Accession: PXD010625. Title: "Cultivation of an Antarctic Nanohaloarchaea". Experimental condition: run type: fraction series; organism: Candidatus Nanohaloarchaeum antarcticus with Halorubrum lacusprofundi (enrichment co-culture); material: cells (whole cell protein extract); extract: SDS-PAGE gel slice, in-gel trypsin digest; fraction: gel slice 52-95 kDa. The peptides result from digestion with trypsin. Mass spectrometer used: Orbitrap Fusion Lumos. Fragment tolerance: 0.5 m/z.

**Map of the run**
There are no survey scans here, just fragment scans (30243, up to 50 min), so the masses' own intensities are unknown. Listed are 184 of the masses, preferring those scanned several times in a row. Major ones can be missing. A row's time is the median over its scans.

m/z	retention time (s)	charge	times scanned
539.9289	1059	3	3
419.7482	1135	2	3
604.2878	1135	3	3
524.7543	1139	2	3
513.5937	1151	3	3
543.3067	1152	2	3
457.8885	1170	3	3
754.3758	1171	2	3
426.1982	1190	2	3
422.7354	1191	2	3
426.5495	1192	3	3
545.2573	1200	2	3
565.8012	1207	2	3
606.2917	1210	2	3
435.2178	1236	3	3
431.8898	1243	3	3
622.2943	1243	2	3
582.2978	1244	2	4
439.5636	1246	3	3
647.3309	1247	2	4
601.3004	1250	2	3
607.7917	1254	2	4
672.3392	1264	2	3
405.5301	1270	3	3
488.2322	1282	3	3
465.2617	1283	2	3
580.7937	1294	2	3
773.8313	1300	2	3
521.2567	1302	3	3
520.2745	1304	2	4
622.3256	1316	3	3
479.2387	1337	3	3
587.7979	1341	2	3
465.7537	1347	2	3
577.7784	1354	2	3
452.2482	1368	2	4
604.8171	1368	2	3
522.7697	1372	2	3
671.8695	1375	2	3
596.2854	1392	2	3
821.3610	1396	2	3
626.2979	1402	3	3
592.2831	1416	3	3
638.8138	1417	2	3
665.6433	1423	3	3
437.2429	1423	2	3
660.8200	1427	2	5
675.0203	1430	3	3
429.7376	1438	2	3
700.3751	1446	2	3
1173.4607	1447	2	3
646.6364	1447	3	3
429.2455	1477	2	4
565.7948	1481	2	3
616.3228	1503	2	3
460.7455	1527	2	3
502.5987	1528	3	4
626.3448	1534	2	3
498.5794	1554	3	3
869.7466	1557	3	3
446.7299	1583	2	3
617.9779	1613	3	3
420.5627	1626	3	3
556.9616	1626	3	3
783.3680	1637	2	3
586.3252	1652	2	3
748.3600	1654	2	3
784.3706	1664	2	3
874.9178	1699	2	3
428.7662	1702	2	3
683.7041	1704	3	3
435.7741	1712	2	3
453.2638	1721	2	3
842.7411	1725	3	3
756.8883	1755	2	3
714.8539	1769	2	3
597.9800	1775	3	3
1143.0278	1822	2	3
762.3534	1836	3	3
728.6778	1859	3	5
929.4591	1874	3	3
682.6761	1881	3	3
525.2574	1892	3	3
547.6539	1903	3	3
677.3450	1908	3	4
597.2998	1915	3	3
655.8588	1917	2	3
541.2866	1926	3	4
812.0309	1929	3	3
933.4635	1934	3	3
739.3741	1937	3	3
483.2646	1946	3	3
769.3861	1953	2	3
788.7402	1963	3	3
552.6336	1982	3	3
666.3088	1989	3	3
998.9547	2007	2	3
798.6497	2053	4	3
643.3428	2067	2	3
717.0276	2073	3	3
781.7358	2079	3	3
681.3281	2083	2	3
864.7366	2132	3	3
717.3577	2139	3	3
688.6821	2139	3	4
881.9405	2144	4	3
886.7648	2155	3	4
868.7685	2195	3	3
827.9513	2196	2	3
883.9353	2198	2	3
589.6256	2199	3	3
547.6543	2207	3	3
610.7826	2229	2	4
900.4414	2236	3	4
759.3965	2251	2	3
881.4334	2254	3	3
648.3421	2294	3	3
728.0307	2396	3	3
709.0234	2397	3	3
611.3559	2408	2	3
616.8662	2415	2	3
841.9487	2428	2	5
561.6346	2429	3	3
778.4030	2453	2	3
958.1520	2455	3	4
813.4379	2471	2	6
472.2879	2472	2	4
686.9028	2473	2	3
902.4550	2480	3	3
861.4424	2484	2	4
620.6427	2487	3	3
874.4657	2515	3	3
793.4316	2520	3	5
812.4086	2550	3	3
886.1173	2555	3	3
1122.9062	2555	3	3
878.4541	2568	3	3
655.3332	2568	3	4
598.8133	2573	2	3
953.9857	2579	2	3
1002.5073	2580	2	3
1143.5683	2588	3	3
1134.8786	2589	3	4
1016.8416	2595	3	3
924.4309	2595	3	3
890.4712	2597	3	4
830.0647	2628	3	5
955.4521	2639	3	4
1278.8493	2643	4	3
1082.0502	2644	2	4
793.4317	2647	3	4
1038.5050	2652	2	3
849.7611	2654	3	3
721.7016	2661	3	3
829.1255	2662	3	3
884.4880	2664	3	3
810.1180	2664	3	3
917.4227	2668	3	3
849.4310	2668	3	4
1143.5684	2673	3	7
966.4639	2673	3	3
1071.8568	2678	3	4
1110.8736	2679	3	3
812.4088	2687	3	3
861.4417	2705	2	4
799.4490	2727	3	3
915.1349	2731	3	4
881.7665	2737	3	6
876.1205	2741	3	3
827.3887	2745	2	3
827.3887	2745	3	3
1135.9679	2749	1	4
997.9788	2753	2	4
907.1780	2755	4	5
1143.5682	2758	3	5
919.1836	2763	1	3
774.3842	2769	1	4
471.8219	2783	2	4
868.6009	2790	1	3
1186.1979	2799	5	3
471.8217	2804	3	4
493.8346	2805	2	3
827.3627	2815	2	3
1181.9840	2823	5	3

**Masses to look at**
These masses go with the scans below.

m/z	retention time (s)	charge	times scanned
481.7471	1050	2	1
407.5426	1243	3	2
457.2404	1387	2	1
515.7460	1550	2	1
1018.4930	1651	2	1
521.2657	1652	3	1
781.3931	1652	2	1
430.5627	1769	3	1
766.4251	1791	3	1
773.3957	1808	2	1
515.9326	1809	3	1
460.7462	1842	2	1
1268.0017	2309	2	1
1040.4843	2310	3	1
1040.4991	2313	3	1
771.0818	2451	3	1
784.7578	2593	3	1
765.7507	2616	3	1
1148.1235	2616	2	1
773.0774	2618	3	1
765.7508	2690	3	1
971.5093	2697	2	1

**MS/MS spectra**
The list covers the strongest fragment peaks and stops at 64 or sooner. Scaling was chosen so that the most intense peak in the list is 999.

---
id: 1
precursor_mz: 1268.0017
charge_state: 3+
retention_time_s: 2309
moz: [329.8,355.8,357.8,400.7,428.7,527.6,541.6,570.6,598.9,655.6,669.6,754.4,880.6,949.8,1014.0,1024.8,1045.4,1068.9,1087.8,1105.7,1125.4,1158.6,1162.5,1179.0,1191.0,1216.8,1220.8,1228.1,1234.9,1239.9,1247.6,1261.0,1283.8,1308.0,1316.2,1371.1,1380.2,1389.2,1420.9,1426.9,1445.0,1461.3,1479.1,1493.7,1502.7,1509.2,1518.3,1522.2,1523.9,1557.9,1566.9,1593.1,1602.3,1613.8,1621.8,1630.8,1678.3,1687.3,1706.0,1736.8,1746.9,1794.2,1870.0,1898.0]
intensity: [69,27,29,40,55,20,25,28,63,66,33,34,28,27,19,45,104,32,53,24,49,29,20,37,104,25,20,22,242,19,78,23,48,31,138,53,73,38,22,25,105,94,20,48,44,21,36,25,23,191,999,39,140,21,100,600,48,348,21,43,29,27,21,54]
Explained peaks: y7 655.6; b8 669.6; y8 754.4; y10-H2O 949.8; y30^3+ 1045.4; b22^2+ 1105.7; y34^3+ 1158.6; y35-H2O^3+ or y24^2+ 1191.0; y13-H2O 1216.8; b24^2+ 1228.1; y13 1234.9; y26^2+ 1316.2; b14 1420.9; y15-H2O 1426.9; y15 1445.0; y30-H2O^2+ 1557.9; y30^2+ 1566.9; y31^2+ or b32^2+ 1602.3; y32^2+ or b33^2+ 1630.8; y33^2+ 1687.3
Rank 1: AAADVLGAPLYQHLGGAFRGEN(deam)FPIPLGNVVGGGEHAK as its M+1 isotope
Chance of being right: 0.90

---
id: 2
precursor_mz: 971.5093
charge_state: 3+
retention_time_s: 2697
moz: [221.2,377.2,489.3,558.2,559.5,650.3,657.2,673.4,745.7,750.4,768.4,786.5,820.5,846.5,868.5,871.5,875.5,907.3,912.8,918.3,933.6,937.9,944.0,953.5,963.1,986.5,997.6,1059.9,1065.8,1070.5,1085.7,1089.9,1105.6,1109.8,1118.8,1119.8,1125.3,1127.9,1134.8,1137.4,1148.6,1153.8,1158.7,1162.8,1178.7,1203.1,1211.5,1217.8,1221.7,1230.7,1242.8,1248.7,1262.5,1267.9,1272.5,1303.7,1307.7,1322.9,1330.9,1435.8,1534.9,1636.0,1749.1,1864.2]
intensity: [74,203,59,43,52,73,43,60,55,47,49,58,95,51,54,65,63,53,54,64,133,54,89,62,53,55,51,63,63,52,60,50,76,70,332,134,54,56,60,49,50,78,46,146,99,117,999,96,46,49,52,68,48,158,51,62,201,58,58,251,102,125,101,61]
Explained peaks: a2 221.2; b3 377.2; y6 650.3; y8 820.5; y9 933.6; y20^2+ 1118.8; y21-H2O^2+ 1153.8; y21^2+ 1162.8; y11 1178.7; y22^2+ 1211.5; y23^2+ 1267.9; y12 1307.7; y24-H2O^2+ 1322.9; y13 1435.8; y14 1534.9; y15 1636.0; y16 1749.1; y17 1864.2
Rank 1: TFQIPSPFEDLTVKENMLAVFTGGLR as its M+2 isotope
Chance of being right: 0.99

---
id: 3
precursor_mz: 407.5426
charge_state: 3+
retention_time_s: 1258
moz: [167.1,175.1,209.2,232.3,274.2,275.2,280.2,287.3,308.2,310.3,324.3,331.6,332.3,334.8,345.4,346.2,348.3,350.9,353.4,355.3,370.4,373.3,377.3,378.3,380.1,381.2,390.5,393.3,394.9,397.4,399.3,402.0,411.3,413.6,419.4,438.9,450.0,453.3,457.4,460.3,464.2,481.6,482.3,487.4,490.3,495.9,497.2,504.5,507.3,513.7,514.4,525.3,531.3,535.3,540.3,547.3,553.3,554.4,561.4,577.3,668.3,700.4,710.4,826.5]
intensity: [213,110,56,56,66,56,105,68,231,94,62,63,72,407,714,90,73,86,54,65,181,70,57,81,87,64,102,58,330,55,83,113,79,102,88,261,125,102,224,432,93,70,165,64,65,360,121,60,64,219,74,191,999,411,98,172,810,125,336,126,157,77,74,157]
Explained peaks: a1 167.1; y1 175.1; y2 232.3; a2 280.2; b2 308.2; y6^2+ 334.8; y3 345.4; y7^2+ 370.4; y8^2+ 413.6; b8^2+ 438.9; y9^2+ 457.4; y4 460.3; b4-H2O 464.2; b4 482.3; y10^2+ 513.7; y5 531.3; b5-H2O 535.3; b5 553.3; b5 M+1 554.4; y6 668.3; y8 826.5
Rank 1: (cam)-HLSSAHADLGR
Chance of being right: 0.65
Runners-up: H(cam)LSSAHADLGR 0.10; something unlisted 0.25

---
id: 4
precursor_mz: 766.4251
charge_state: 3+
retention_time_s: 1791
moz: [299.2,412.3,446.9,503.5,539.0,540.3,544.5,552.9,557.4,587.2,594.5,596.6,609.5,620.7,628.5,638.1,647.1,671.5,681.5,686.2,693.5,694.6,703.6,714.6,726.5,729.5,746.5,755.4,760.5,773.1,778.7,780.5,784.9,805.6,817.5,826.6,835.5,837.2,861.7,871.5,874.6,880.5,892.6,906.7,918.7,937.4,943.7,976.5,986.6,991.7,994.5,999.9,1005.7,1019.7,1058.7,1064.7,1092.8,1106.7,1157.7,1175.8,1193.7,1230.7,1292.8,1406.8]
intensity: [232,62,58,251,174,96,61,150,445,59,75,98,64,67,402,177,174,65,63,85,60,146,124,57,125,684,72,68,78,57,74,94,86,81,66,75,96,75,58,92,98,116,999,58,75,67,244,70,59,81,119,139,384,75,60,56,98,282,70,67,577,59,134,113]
Explained peaks: -
Rank 1: unknown

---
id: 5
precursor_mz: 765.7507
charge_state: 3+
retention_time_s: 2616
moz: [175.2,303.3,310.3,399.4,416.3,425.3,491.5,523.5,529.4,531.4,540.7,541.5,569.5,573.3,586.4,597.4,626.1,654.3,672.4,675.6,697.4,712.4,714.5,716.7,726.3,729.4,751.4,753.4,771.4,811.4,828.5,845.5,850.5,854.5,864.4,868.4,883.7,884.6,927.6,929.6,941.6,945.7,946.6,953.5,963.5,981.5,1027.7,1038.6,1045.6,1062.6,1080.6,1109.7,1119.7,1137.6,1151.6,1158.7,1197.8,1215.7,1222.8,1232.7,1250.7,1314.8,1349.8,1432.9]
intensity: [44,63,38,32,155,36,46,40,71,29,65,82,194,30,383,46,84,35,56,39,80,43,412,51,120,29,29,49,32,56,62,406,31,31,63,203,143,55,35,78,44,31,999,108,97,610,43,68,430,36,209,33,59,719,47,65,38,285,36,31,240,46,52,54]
Explained peaks: y1 175.2; y2 303.3; b3 310.3; y3-NH3 399.4; y3 416.3; y9^2+ 523.5; y4 529.4; b11^2+ 540.7; b12^2+ 569.5; y5 586.4; b13^2+ 626.1; b14^2+ 675.6; y6-NH3 697.4; y6 714.5; b15^2+ 726.3; b8 811.4; y7-NH3 828.5; y7 845.5; b9-H2O 850.5; b9 868.4; b18^2+ 883.7; y8-NH3 929.6; y8 946.6; a10 953.5; b10-H2O 963.5; b10 981.5; y9-H2O 1027.7; y9 1045.6; b11-H2O 1062.6; b11 1080.6; b12-H2O 1119.7; b12 1137.6; y10 1158.7; y11-H2O 1197.8; y11 1215.7; b13-H2O 1232.7; b13 1250.7; y12 1314.8; b14 1349.8
Rank 1: VPIVDGDDGLVGLVTMQGILQR
Chance of being right: 0.99

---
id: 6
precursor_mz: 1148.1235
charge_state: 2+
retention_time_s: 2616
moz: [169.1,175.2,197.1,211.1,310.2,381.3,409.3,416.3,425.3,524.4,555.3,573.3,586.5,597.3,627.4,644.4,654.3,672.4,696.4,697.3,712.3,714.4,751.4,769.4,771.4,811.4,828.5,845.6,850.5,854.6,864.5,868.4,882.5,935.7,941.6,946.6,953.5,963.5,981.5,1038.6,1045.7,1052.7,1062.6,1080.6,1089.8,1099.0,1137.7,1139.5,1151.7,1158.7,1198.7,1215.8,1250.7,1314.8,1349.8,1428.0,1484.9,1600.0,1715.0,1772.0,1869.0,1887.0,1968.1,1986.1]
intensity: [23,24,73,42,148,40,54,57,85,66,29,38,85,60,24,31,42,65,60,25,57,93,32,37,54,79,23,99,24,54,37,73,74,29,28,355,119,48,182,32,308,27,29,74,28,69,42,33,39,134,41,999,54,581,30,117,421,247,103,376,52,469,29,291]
Same neutral mass as scan 5, in a different charge state and at about the same time. The peaks in common include that scan's y5, y6, y7, y8, y9, y10, y11 and y12.
Explained peaks: a2 169.1; y1 175.2; b2 197.1; b3 310.2; a4 381.3; b4 409.3; y3 416.3; b5 524.4; y5 586.5; b7 696.4; b7 M+1 697.3; y6 714.4; b8 811.4; y7-NH3 828.5; y7 845.6; b9-H2O 850.5; b9 868.4; y8 946.6; a10 953.5; b10-H2O 963.5; b10 981.5; y9 1045.7; a11 1052.7; b11-H2O 1062.6; b11 1080.6; b12 1137.7; y10 1158.7; y11-NH3 1198.7; y11 1215.8; b13 1250.7; y12 1314.8; b14 1349.8; y13 1428.0; y14 1484.9; y15 1600.0; y16 1715.0; y17 1772.0; y18-H2O 1869.0; y18 1887.0; y19-H2O 1968.1; y19 1986.1
Rank 1: VPIVDGDDGLVGLVTMQGILQR
Chance of being right: 0.99

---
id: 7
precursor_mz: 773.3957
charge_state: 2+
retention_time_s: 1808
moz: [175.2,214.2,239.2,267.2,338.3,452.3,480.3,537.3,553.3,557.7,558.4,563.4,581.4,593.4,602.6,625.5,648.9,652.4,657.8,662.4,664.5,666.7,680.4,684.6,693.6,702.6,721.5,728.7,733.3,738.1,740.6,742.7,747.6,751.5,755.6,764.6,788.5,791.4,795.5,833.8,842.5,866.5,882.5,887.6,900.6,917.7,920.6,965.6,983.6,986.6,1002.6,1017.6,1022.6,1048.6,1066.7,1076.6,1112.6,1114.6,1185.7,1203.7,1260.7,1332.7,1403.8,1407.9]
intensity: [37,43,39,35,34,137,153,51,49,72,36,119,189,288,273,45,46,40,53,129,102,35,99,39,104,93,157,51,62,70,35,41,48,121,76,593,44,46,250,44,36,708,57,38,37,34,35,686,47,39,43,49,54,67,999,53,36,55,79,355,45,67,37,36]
Explained peaks: y1 175.2; b3 214.2; a5 452.3; b5 480.3; a6 553.3; y5 563.4; b6 581.4; y11-H2O^2+ 593.4; y11^2+ 602.6; a7 652.4; b7-H2O 662.4; y6 664.5; b7 680.4; y13-H2O^2+ 693.6; y13^2+ 702.6; y14^2+ 738.1; b8 751.5; precursor-H2O^2+ 764.6; y7 795.5; y8 866.5; b9 882.5; y9 965.6; b10 983.6; y10-H2O 1048.6; y10 1066.7; b11-H2O 1112.6; y11-H2O 1185.7; y11 1203.7; y12 1332.7; y13 1403.8
Rank 1: AAAEHTVAMTFAVAR
Chance of being right: 0.99

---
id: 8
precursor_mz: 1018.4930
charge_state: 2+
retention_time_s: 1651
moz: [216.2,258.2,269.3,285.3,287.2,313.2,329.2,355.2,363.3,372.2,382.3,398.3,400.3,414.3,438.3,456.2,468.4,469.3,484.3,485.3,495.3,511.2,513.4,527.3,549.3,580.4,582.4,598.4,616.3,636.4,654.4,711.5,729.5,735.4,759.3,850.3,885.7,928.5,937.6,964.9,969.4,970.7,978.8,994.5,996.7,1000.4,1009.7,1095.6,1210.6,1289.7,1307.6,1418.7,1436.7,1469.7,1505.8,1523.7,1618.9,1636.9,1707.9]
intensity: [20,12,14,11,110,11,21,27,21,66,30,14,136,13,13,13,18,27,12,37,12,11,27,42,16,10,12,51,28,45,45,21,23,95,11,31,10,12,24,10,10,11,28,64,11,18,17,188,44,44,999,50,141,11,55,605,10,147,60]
Explained peaks: b4 329.2; y3 363.3; a5 372.2; b5-H2O 382.3; b5 400.3; a6 485.3; b6 513.4; y5 549.3; b7-H2O 582.4; y6 636.4; y13^2+ 654.4; b8-H2O 711.5; b8 729.5; y7 735.4; y9 937.6; y10 994.5; y11 1095.6; y12 1210.6; y13-H2O 1289.7; y13 1307.6; y14-H2O 1418.7; y14 1436.7; b16-H2O 1469.7; y15-H2O 1505.8; y15 1523.7; y16-H2O 1618.9; y16 1636.9; y17 1707.9
Rank 1: ISGAAISEPDTGSDVSSVSTR
Chance of being right: 0.99

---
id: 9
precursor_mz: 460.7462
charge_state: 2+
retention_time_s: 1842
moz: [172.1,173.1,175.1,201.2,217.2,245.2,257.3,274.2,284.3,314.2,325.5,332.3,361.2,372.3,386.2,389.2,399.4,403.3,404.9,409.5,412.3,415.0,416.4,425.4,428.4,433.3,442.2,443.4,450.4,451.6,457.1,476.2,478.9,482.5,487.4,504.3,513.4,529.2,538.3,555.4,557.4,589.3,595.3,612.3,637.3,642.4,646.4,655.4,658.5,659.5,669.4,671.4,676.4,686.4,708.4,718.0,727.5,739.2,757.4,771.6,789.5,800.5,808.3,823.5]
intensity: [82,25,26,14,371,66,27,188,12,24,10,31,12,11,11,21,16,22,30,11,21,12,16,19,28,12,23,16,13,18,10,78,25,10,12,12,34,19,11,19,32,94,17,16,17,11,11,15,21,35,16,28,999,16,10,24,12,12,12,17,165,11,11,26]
Explained peaks: y1 175.1; a2 217.2; b2 245.2; y2 274.2; b3-H2O 314.2; b3 332.3; y3 389.2; y4 476.2; y5 589.3; y6 676.4; y7 789.5
Rank 1: MISLSDVR
Chance of being right: 0.98

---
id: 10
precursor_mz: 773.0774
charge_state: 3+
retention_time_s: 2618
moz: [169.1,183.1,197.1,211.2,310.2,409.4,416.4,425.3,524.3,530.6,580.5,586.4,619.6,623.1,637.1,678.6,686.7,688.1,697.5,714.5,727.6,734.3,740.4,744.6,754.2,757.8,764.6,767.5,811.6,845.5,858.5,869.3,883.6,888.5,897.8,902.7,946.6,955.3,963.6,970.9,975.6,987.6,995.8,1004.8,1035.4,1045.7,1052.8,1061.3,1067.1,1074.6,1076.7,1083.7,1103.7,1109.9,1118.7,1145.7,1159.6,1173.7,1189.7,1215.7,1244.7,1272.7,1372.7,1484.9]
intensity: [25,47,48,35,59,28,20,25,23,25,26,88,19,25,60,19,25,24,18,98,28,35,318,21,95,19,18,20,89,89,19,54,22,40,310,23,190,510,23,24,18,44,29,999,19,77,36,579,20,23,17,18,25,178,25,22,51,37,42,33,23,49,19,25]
Relative to scan 6, this peptide measures about 21.98 Da heavier. Recurring here: that scan's y3, y5, y6, y7, y8, y9, y11 and y14. Shifted by that mass: that scan's b12 to 1159.6, b13 to 1272.7.
Explained peaks: a2 169.1; b2 197.1; b3 310.2; b4 409.4; y3 416.4; b5 524.3; y5 586.4; b13^2+ 637.1; y6 714.5; y15^2+ 811.6; y7 845.5; y16^2+ 869.3; y17-H2O^2+ 888.5; y17^2+ 897.8; y8 946.6; y18^2+ 955.3; y19^2+ 1004.8; y9 1045.7; y20^2+ 1061.3; y21^2+ 1109.9; b12 1159.6; y11 1215.7; b13 1272.7; y14 1484.9
Rank 1: VPIVDGDDGLVGLVTMQGILQR + a sodium ion in place of a proton (+21.982 Da) (site open)
Chance of being right: 0.90

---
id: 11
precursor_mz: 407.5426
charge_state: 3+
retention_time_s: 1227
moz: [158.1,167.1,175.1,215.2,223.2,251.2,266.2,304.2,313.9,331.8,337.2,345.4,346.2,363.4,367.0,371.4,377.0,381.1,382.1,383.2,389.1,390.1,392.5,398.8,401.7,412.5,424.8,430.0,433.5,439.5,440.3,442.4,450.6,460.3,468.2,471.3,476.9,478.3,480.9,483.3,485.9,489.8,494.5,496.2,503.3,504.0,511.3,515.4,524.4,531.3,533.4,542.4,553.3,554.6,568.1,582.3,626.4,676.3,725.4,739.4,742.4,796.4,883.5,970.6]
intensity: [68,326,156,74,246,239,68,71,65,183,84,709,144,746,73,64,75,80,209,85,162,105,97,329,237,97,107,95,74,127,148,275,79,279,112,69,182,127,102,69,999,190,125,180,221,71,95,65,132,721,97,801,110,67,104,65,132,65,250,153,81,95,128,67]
Explained peaks: y1-NH3 158.1; y1 175.1; y2-NH3 215.2; a2 223.2; b2 251.2; y3 345.4; y6^2+ 363.4; b7^2+ 381.1; y7^2+ 398.8; precursor-H2O^3+ 401.7; y8^2+ 442.4; y4 460.3; y9-H2O^2+ 476.9; b5-H2O 478.3; y9^2+ 485.9; b5 496.2; y5 531.3; y10-H2O^2+ 533.4; y10^2+ 542.4; y6 725.4; y7 796.4; y8 883.5; y9 970.6
Rank 1: HLSSAH(cam)ADLGR
Chance of being right: 0.90

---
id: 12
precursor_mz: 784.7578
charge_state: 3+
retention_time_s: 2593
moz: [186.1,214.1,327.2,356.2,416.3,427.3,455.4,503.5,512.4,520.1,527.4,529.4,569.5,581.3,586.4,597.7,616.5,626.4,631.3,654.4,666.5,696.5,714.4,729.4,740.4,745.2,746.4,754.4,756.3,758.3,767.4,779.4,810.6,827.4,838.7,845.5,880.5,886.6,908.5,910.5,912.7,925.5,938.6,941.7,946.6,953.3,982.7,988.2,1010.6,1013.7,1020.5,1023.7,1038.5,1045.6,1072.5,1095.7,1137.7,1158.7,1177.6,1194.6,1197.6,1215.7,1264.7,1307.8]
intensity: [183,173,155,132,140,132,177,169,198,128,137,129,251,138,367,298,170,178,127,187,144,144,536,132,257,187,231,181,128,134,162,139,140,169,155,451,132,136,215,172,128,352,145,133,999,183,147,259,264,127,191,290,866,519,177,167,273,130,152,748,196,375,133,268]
Explained peaks: y3 416.3; y4-NH3 512.4; y4 529.4; b11^2+ 569.5; b5 581.3; y5 586.4; b13^2+ 654.4; y6-H2O 696.5; y6 or y13^2+ 714.4; b15^2+ 754.4; y7 845.5; y17^2+ 886.6; b18^2+ 912.7; b9 925.5; y8 946.6; b10-H2O 1020.5; b10 1038.5; y9 1045.6; b11 1137.7; y10 1158.7; b12 1194.6; y11 1215.7; b13 1307.8
Rank 1: VPIVD(cam)GDDGLVGLVTMQGILQR
Chance of being right: 0.40
Runners-up: VPIVDGD(cam)DGLVGLVTMQGILQR 0.20; VPIVDGDD(cam)GLVGLVTMQGILQR 0.10; something unlisted 0.30

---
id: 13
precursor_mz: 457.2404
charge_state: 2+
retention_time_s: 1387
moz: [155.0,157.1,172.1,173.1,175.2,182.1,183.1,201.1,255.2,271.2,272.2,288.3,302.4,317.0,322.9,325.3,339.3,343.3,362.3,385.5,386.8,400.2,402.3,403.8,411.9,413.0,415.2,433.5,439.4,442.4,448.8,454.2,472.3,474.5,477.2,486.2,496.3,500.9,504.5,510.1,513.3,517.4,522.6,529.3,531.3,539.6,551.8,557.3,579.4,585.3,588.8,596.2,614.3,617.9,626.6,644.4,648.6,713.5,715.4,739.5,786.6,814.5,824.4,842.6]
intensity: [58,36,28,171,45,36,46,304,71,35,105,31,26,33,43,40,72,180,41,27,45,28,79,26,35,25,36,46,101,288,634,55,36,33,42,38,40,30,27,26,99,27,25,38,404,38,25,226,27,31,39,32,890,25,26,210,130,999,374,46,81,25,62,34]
Explained peaks: a2 173.1; y1 175.2; b2-H2O 183.1; b2 201.1; y2-NH3 255.2; y2 or a3 272.2; y3-H2O 325.3; b4-H2O 339.3; y3 343.3; y4 442.4; b5-H2O 454.2; b5 472.3; y5 557.3; y6 614.3; y7 713.5; b8 739.5; y8-H2O 824.4; y8 842.6
Rank 1: AEVGDVAPR
Chance of being right: 0.99

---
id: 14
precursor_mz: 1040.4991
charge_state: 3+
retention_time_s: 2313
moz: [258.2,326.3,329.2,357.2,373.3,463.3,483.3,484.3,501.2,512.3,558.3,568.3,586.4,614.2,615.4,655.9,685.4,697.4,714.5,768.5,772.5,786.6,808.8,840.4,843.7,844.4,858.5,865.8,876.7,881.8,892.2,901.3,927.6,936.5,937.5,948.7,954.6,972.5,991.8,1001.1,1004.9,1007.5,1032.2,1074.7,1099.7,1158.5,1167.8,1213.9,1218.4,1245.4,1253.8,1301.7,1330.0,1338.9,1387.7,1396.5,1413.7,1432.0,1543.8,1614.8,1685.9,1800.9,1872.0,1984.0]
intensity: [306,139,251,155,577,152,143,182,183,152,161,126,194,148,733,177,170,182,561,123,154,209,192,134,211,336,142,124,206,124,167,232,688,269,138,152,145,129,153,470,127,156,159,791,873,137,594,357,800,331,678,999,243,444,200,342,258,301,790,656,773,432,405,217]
Explained peaks: b3 258.2; b4 329.2; y3 373.3; b6-H2O 483.3; y4-NH3 or b6-NH3 484.3; b6 or y4 501.2; y5 558.3; a7 586.4; b7 614.2; y6 615.4; b8 685.4; y7 714.5; b9-H2O 768.5; y15^2+ 772.5; y17^2+ 843.7; y18-H2O^2+ 892.2; y18^2+ or b18-H2O^2+ 901.3; y9 927.6; y19^2+ 936.5; b10-H2O 954.6; b10 972.5; y20^2+ 1001.1; y21^2+ 1074.7; y11 1099.7; y22^2+ 1167.8; y23^2+ 1218.4; y24^2+ 1253.8; y13 1301.7; y26^2+ 1338.9; y27^2+ 1396.5; b29-H2O^2+ 1413.7; y28^2+ 1432.0; y15 1543.8; y16 1614.8; y17 1685.9; y18 1800.9; y19 1872.0
Rank 1: SGIADGLATWFEADAANQSDGDNVVGGKPTR
Chance of being right: 0.90

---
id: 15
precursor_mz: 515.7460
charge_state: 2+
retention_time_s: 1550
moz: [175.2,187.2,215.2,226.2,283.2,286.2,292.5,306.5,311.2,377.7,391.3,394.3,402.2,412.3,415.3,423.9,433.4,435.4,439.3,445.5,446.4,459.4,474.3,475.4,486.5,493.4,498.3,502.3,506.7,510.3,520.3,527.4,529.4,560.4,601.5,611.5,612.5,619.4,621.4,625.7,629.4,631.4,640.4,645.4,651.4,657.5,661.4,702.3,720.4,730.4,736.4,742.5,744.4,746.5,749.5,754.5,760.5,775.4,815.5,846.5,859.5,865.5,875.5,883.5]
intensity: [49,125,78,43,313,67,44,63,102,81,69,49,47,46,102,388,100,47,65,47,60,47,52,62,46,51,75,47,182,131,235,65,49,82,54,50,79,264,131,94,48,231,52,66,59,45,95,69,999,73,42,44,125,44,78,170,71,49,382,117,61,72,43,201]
Explained peaks: y1 175.2; a2 283.2; y2-H2O 286.2; b2 311.2; y3 391.3; b3-H2O 394.3; b3 412.3; y7-H2O^2+ 433.4; y4-H2O 502.3; precursor-H2O^2+ 506.7; y4 520.3; y5 619.4; b5 640.4; y6-H2O 702.3; y6 720.4; y7-H2O 865.5; y7 883.5
Rank 1: FYTVESER
Chance of being right: 0.95

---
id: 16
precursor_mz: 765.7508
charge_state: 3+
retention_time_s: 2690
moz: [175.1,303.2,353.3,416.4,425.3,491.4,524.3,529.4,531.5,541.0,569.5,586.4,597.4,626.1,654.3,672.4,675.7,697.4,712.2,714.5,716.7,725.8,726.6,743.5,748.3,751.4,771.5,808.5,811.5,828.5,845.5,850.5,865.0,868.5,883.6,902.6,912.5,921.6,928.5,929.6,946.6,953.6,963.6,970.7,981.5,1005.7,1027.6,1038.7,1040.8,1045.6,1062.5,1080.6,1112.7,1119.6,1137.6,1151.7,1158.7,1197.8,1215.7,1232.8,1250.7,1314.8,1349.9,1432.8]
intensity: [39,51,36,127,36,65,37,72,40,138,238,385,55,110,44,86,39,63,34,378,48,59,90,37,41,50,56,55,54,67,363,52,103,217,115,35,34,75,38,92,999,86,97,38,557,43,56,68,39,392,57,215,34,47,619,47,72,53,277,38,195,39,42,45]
The same precursor as scan 5. Recurring here: that scan's y5, y6, y7, y8, y9, y10, y11 and y12.
Explained peaks: y1 175.1; y2 303.2; y3 416.4; b5 524.3; y4 529.4; b11^2+ 541.0; b12^2+ 569.5; y5 586.4; b13^2+ 626.1; y6-NH3 697.4; y6 714.5; b8 811.5; y7-NH3 828.5; y7 845.5; b9-H2O 850.5; b9 868.5; y8-H2O 928.5; y8-NH3 929.6; y8 946.6; a10 953.6; b10-H2O 963.6; b10 981.5; y9-H2O 1027.6; y9 1045.6; b11 1080.6; b12-H2O 1119.6; b12 1137.6; y10 1158.7; y11 1215.7; b13-H2O 1232.8; b13 1250.7; y12 1314.8; b14 1349.9; b15-H2O 1432.8
Rank 1: VPIVDGDDGLVGLVTMQGILQR
Chance of being right: 0.99

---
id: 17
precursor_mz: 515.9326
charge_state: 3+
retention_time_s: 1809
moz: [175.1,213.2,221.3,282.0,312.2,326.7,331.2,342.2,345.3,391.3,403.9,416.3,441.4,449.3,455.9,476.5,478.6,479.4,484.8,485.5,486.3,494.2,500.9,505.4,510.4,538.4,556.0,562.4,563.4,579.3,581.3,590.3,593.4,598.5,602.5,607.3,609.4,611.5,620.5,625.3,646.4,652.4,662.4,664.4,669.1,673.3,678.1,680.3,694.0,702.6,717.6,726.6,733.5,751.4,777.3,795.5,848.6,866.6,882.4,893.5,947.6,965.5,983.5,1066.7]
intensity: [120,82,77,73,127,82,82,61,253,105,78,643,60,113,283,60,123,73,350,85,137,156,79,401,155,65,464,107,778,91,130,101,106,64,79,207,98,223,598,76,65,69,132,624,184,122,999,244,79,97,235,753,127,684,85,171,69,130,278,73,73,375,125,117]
The same neutral mass as scan 7, at another charge and at about the same time. Shared peaks include that scan's y1, y5, y6, y7, y9, y10, y11^2+ and y13^2+.
Explained peaks: y1 175.1; y3 345.3; y4 416.3; y5 563.4; b6 581.3; y11^2+ 602.5; y6-H2O 646.4; y6 664.4; b7 680.3; y13^2+ 702.6; b8 751.4; y7 795.5; y8-H2O 848.6; b9 882.4; y9-H2O 947.6; y9 965.5; b10 983.5; y10 1066.7
Rank 1: AAAEHTVAMTFAVAR
Chance of being right: 0.99

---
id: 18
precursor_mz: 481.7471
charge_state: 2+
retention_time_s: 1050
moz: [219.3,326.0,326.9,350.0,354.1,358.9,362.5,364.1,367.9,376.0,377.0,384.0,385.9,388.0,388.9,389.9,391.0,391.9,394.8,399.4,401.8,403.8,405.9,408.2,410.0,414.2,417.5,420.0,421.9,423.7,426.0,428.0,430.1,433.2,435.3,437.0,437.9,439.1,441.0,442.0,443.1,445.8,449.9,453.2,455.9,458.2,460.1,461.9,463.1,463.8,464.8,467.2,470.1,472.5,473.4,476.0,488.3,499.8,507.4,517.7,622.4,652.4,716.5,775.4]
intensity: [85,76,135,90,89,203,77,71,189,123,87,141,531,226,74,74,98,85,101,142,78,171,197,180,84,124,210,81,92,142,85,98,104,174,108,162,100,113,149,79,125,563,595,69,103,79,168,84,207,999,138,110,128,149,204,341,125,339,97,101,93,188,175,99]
Explained peaks: -
Rank 1: no confident match

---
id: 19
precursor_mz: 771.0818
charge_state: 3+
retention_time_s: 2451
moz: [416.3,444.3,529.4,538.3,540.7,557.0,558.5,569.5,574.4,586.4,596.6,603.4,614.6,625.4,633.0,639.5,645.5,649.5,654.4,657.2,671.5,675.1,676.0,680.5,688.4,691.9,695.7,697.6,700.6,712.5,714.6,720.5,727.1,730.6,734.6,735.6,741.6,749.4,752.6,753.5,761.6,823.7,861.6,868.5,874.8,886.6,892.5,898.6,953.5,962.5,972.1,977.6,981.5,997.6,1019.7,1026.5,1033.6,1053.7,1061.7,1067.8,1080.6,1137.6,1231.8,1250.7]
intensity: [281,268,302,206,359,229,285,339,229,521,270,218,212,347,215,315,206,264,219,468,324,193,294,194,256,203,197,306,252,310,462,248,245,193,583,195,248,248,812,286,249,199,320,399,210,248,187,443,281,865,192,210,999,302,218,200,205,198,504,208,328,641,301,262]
Relative to scan 6, this peptide measures about 15.99 Da heavier. Shared peaks include that scan's b9, b10, b11, b12, b13, y3, y5 and y6. Moved by the same mass: scan 6's y7 to 861.6, y8 to 962.5, y9 to 1061.7, y11 to 1231.8.
Explained peaks: y3 416.3; y4 529.4; b11^2+ 540.7; b12^2+ 569.5; y5 586.4; y6 714.6; y7 861.6; b9 868.5; y8 962.5; b10 981.5; y9 1061.7; b11 1080.6; b12 1137.6; y11 1231.8; b13 1250.7
Rank 1: VPIVDGDDGLVGLVTM(ox)QGILQR
Chance of being right: 0.99

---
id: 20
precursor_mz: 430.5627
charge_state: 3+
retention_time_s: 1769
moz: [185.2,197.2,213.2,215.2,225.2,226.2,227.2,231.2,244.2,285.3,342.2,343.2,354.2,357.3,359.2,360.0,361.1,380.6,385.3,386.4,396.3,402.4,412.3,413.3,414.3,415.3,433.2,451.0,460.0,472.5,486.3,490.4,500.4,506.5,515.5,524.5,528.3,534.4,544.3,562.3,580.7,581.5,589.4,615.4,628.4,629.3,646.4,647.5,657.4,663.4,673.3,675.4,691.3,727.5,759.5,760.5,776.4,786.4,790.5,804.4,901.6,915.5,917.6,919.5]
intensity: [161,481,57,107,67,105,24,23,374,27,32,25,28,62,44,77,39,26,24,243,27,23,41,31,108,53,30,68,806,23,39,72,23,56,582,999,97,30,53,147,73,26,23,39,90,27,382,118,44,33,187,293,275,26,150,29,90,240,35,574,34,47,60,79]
Explained peaks: a2 215.2; b2-H2O 225.2; y2-H2O 226.2; y2 244.2; b3-H2O 354.2; y3 357.3; y6^2+ 386.4; y7^2+ 460.0; y4 486.3; y8^2+ 524.5; y5 615.4; b5 675.4; b6-H2O 786.4; b6 804.4
Rank 1: EIEFREELPK
Chance of being right: 0.99

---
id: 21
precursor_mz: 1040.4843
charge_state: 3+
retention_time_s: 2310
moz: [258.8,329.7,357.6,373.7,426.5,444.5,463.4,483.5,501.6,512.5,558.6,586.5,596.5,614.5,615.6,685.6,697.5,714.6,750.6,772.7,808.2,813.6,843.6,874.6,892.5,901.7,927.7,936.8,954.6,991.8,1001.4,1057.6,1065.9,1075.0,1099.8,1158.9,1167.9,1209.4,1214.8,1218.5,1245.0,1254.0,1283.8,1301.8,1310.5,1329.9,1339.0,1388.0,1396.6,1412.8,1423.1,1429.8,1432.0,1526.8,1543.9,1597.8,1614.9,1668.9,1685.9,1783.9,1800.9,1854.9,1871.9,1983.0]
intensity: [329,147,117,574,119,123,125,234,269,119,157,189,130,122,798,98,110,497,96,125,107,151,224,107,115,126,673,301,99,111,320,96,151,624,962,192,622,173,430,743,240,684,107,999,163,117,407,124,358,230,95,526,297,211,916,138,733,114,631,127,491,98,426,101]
Same precursor as scan 14 and at about the same time. The peaks in common include scan 14's y20^2+, y21^2+, y22^2+, y23^2+, y24^2+, y26^2+, y27^2+ and y28^2+.
Explained peaks: y3 373.7; b5 444.5; y4-H2O or b6-H2O 483.5; y4 501.6; y5 558.6; a7 586.5; b7-H2O 596.5; b7 614.5; y6 615.6; b8 685.6; y7-NH3 697.5; y7 714.6; y15^2+ 772.7; y16^2+ 808.2; y8 813.6; y17^2+ 843.6; y9 927.7; y19^2+ 936.8; b10-H2O 954.6; y20^2+ 1001.4; y21-H2O^2+ 1065.9; y21^2+ 1075.0; y11 1099.8; y22-H2O^2+ 1158.9; y22^2+ 1167.9; y23-H2O^2+ 1209.4; y12 1214.8; y23^2+ 1218.5; y24^2+ 1254.0; y13-H2O 1283.8; y13 1301.8; y25^2+ or b27^2+ 1310.5; y26-H2O^2+ 1329.9; y26^2+ 1339.0; y27^2+ 1396.6; y14-NH3 1412.8; b29^2+ or y28-H2O^2+ 1423.1; y14 1429.8; y28^2+ 1432.0; y15-NH3 1526.8; y15 1543.9; y16-NH3 1597.8; y16 1614.9; y17-NH3 1668.9; y17 1685.9; y18-NH3 1783.9; y18 1800.9; y19-NH3 1854.9; y19 1871.9
Rank 1: SGIADGLATWFEADAANQSDGDNVVGGKPTR
Chance of being right: 0.90

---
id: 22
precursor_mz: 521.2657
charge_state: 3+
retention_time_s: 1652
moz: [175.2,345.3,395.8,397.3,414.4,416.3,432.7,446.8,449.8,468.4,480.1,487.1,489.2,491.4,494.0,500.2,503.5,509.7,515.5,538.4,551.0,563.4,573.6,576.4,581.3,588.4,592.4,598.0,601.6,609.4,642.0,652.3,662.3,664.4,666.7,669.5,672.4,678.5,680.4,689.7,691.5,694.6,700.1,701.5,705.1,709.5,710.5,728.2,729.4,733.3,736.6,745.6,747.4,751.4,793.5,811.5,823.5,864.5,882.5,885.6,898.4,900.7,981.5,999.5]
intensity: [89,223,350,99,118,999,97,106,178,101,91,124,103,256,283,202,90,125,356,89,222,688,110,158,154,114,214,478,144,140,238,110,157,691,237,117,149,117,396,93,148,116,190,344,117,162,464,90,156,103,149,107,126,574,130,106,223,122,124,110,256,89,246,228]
Relative to scan 7, this peptide measures about 16.00 Da heavier. Shared peaks include that scan's b6, b7, b8, y1, y5 and y6. Shifted by that mass, divided by the ion's charge: scan 7's b9 to 898.4, b10 to 999.5, y7 to 811.5, y8 to 882.5, y13^2+ to 710.5.
Explained peaks: y1 175.2; y3 345.3; y4 416.3; b9^2+ 449.8; y9^2+ or b10-H2O^2+ 491.4; b10^2+ 500.2; precursor-H2O^3+ 515.5; y5 563.4; b6 581.3; b12^2+ 609.4; b7-H2O 662.3; y6 664.4; b7 680.4; b14^2+ 694.6; y13-H2O^2+ 701.5; y13^2+ 710.5; b8 751.4; y7 811.5; y8 882.5; b9 898.4; y9 or b10-H2O 981.5; b10 999.5
Rank 1: AAAEHTVAM(ox)TFAVAR
Chance of being right: 0.99

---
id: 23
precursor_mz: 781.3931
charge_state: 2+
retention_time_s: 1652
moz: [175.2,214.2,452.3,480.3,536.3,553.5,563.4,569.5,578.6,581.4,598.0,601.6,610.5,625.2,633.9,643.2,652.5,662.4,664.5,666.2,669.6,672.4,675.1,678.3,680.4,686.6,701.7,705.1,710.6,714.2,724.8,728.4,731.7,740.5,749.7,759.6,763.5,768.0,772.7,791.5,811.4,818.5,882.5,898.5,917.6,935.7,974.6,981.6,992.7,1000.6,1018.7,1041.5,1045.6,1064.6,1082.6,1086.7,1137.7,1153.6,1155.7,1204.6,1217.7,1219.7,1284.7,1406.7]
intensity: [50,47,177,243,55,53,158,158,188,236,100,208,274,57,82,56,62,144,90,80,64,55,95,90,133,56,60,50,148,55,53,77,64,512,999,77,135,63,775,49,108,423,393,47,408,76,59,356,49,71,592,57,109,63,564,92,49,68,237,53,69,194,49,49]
The same neutral mass as scan 22, in a different charge state and at about the same time. Recurring here: scan 22's b6, b7, b9, y1, y6, y7, y8 and y13^2+.
Explained peaks: y1 175.2; b3 214.2; a5 452.3; b5 480.3; a6 553.5; y5 or b6-H2O 563.4; b6 581.4; y11-H2O^2+ 601.6; y11^2+ 610.5; a7 652.5; b7-H2O 662.4; y6 664.5; y12^2+ 675.1; b7 680.4; y13^2+ 710.6; precursor-H2O^2+ 772.7; y7 811.4; y8 882.5; b9 898.5; y9 981.6; y10-H2O 1064.6; y10 1082.6; b12 1217.7; y11 1219.7
Rank 1: AAAEHTVAM(ox)TFAVAR
Chance of being right: 0.99

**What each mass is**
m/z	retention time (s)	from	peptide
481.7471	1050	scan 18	unknown
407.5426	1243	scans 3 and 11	HLSSAH(cam)ADLGR
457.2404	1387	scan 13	AEVGDVAPR
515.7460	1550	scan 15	FYTVESER
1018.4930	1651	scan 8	ISGAAISEPDTGSDVSSVSTR
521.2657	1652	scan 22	AAAEHTVAM(ox)TFAVAR
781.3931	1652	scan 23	AAAEHTVAM(ox)TFAVAR
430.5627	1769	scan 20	EIEFREELPK
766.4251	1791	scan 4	unknown
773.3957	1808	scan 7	AAAEHTVAMTFAVAR
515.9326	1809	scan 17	AAAEHTVAMTFAVAR
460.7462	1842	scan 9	MISLSDVR
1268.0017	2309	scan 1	AAADVLGAPLYQHLGGAFRGEN(deam)FPIPLGNVVGGGEHAK as its M+1 isotope
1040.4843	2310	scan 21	SGIADGLATWFEADAANQSDGDNVVGGKPTR
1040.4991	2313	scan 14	SGIADGLATWFEADAANQSDGDNVVGGKPTR
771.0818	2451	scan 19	VPIVDGDDGLVGLVTM(ox)QGILQR
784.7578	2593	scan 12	VPIVD(cam)GDDGLVGLVTMQGILQR (only a guess)
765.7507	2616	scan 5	VPIVDGDDGLVGLVTMQGILQR
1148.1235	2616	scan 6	VPIVDGDDGLVGLVTMQGILQR
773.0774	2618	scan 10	VPIVDGDDGLVGLVTMQGILQR, carrying a sodium ion in place of a proton (+21.982 Da) at an undetermined site
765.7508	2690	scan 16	VPIVDGDDGLVGLVTMQGILQR
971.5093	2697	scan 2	TFQIPSPFEDLTVKENMLAVFTGGLR as its M+2 isotope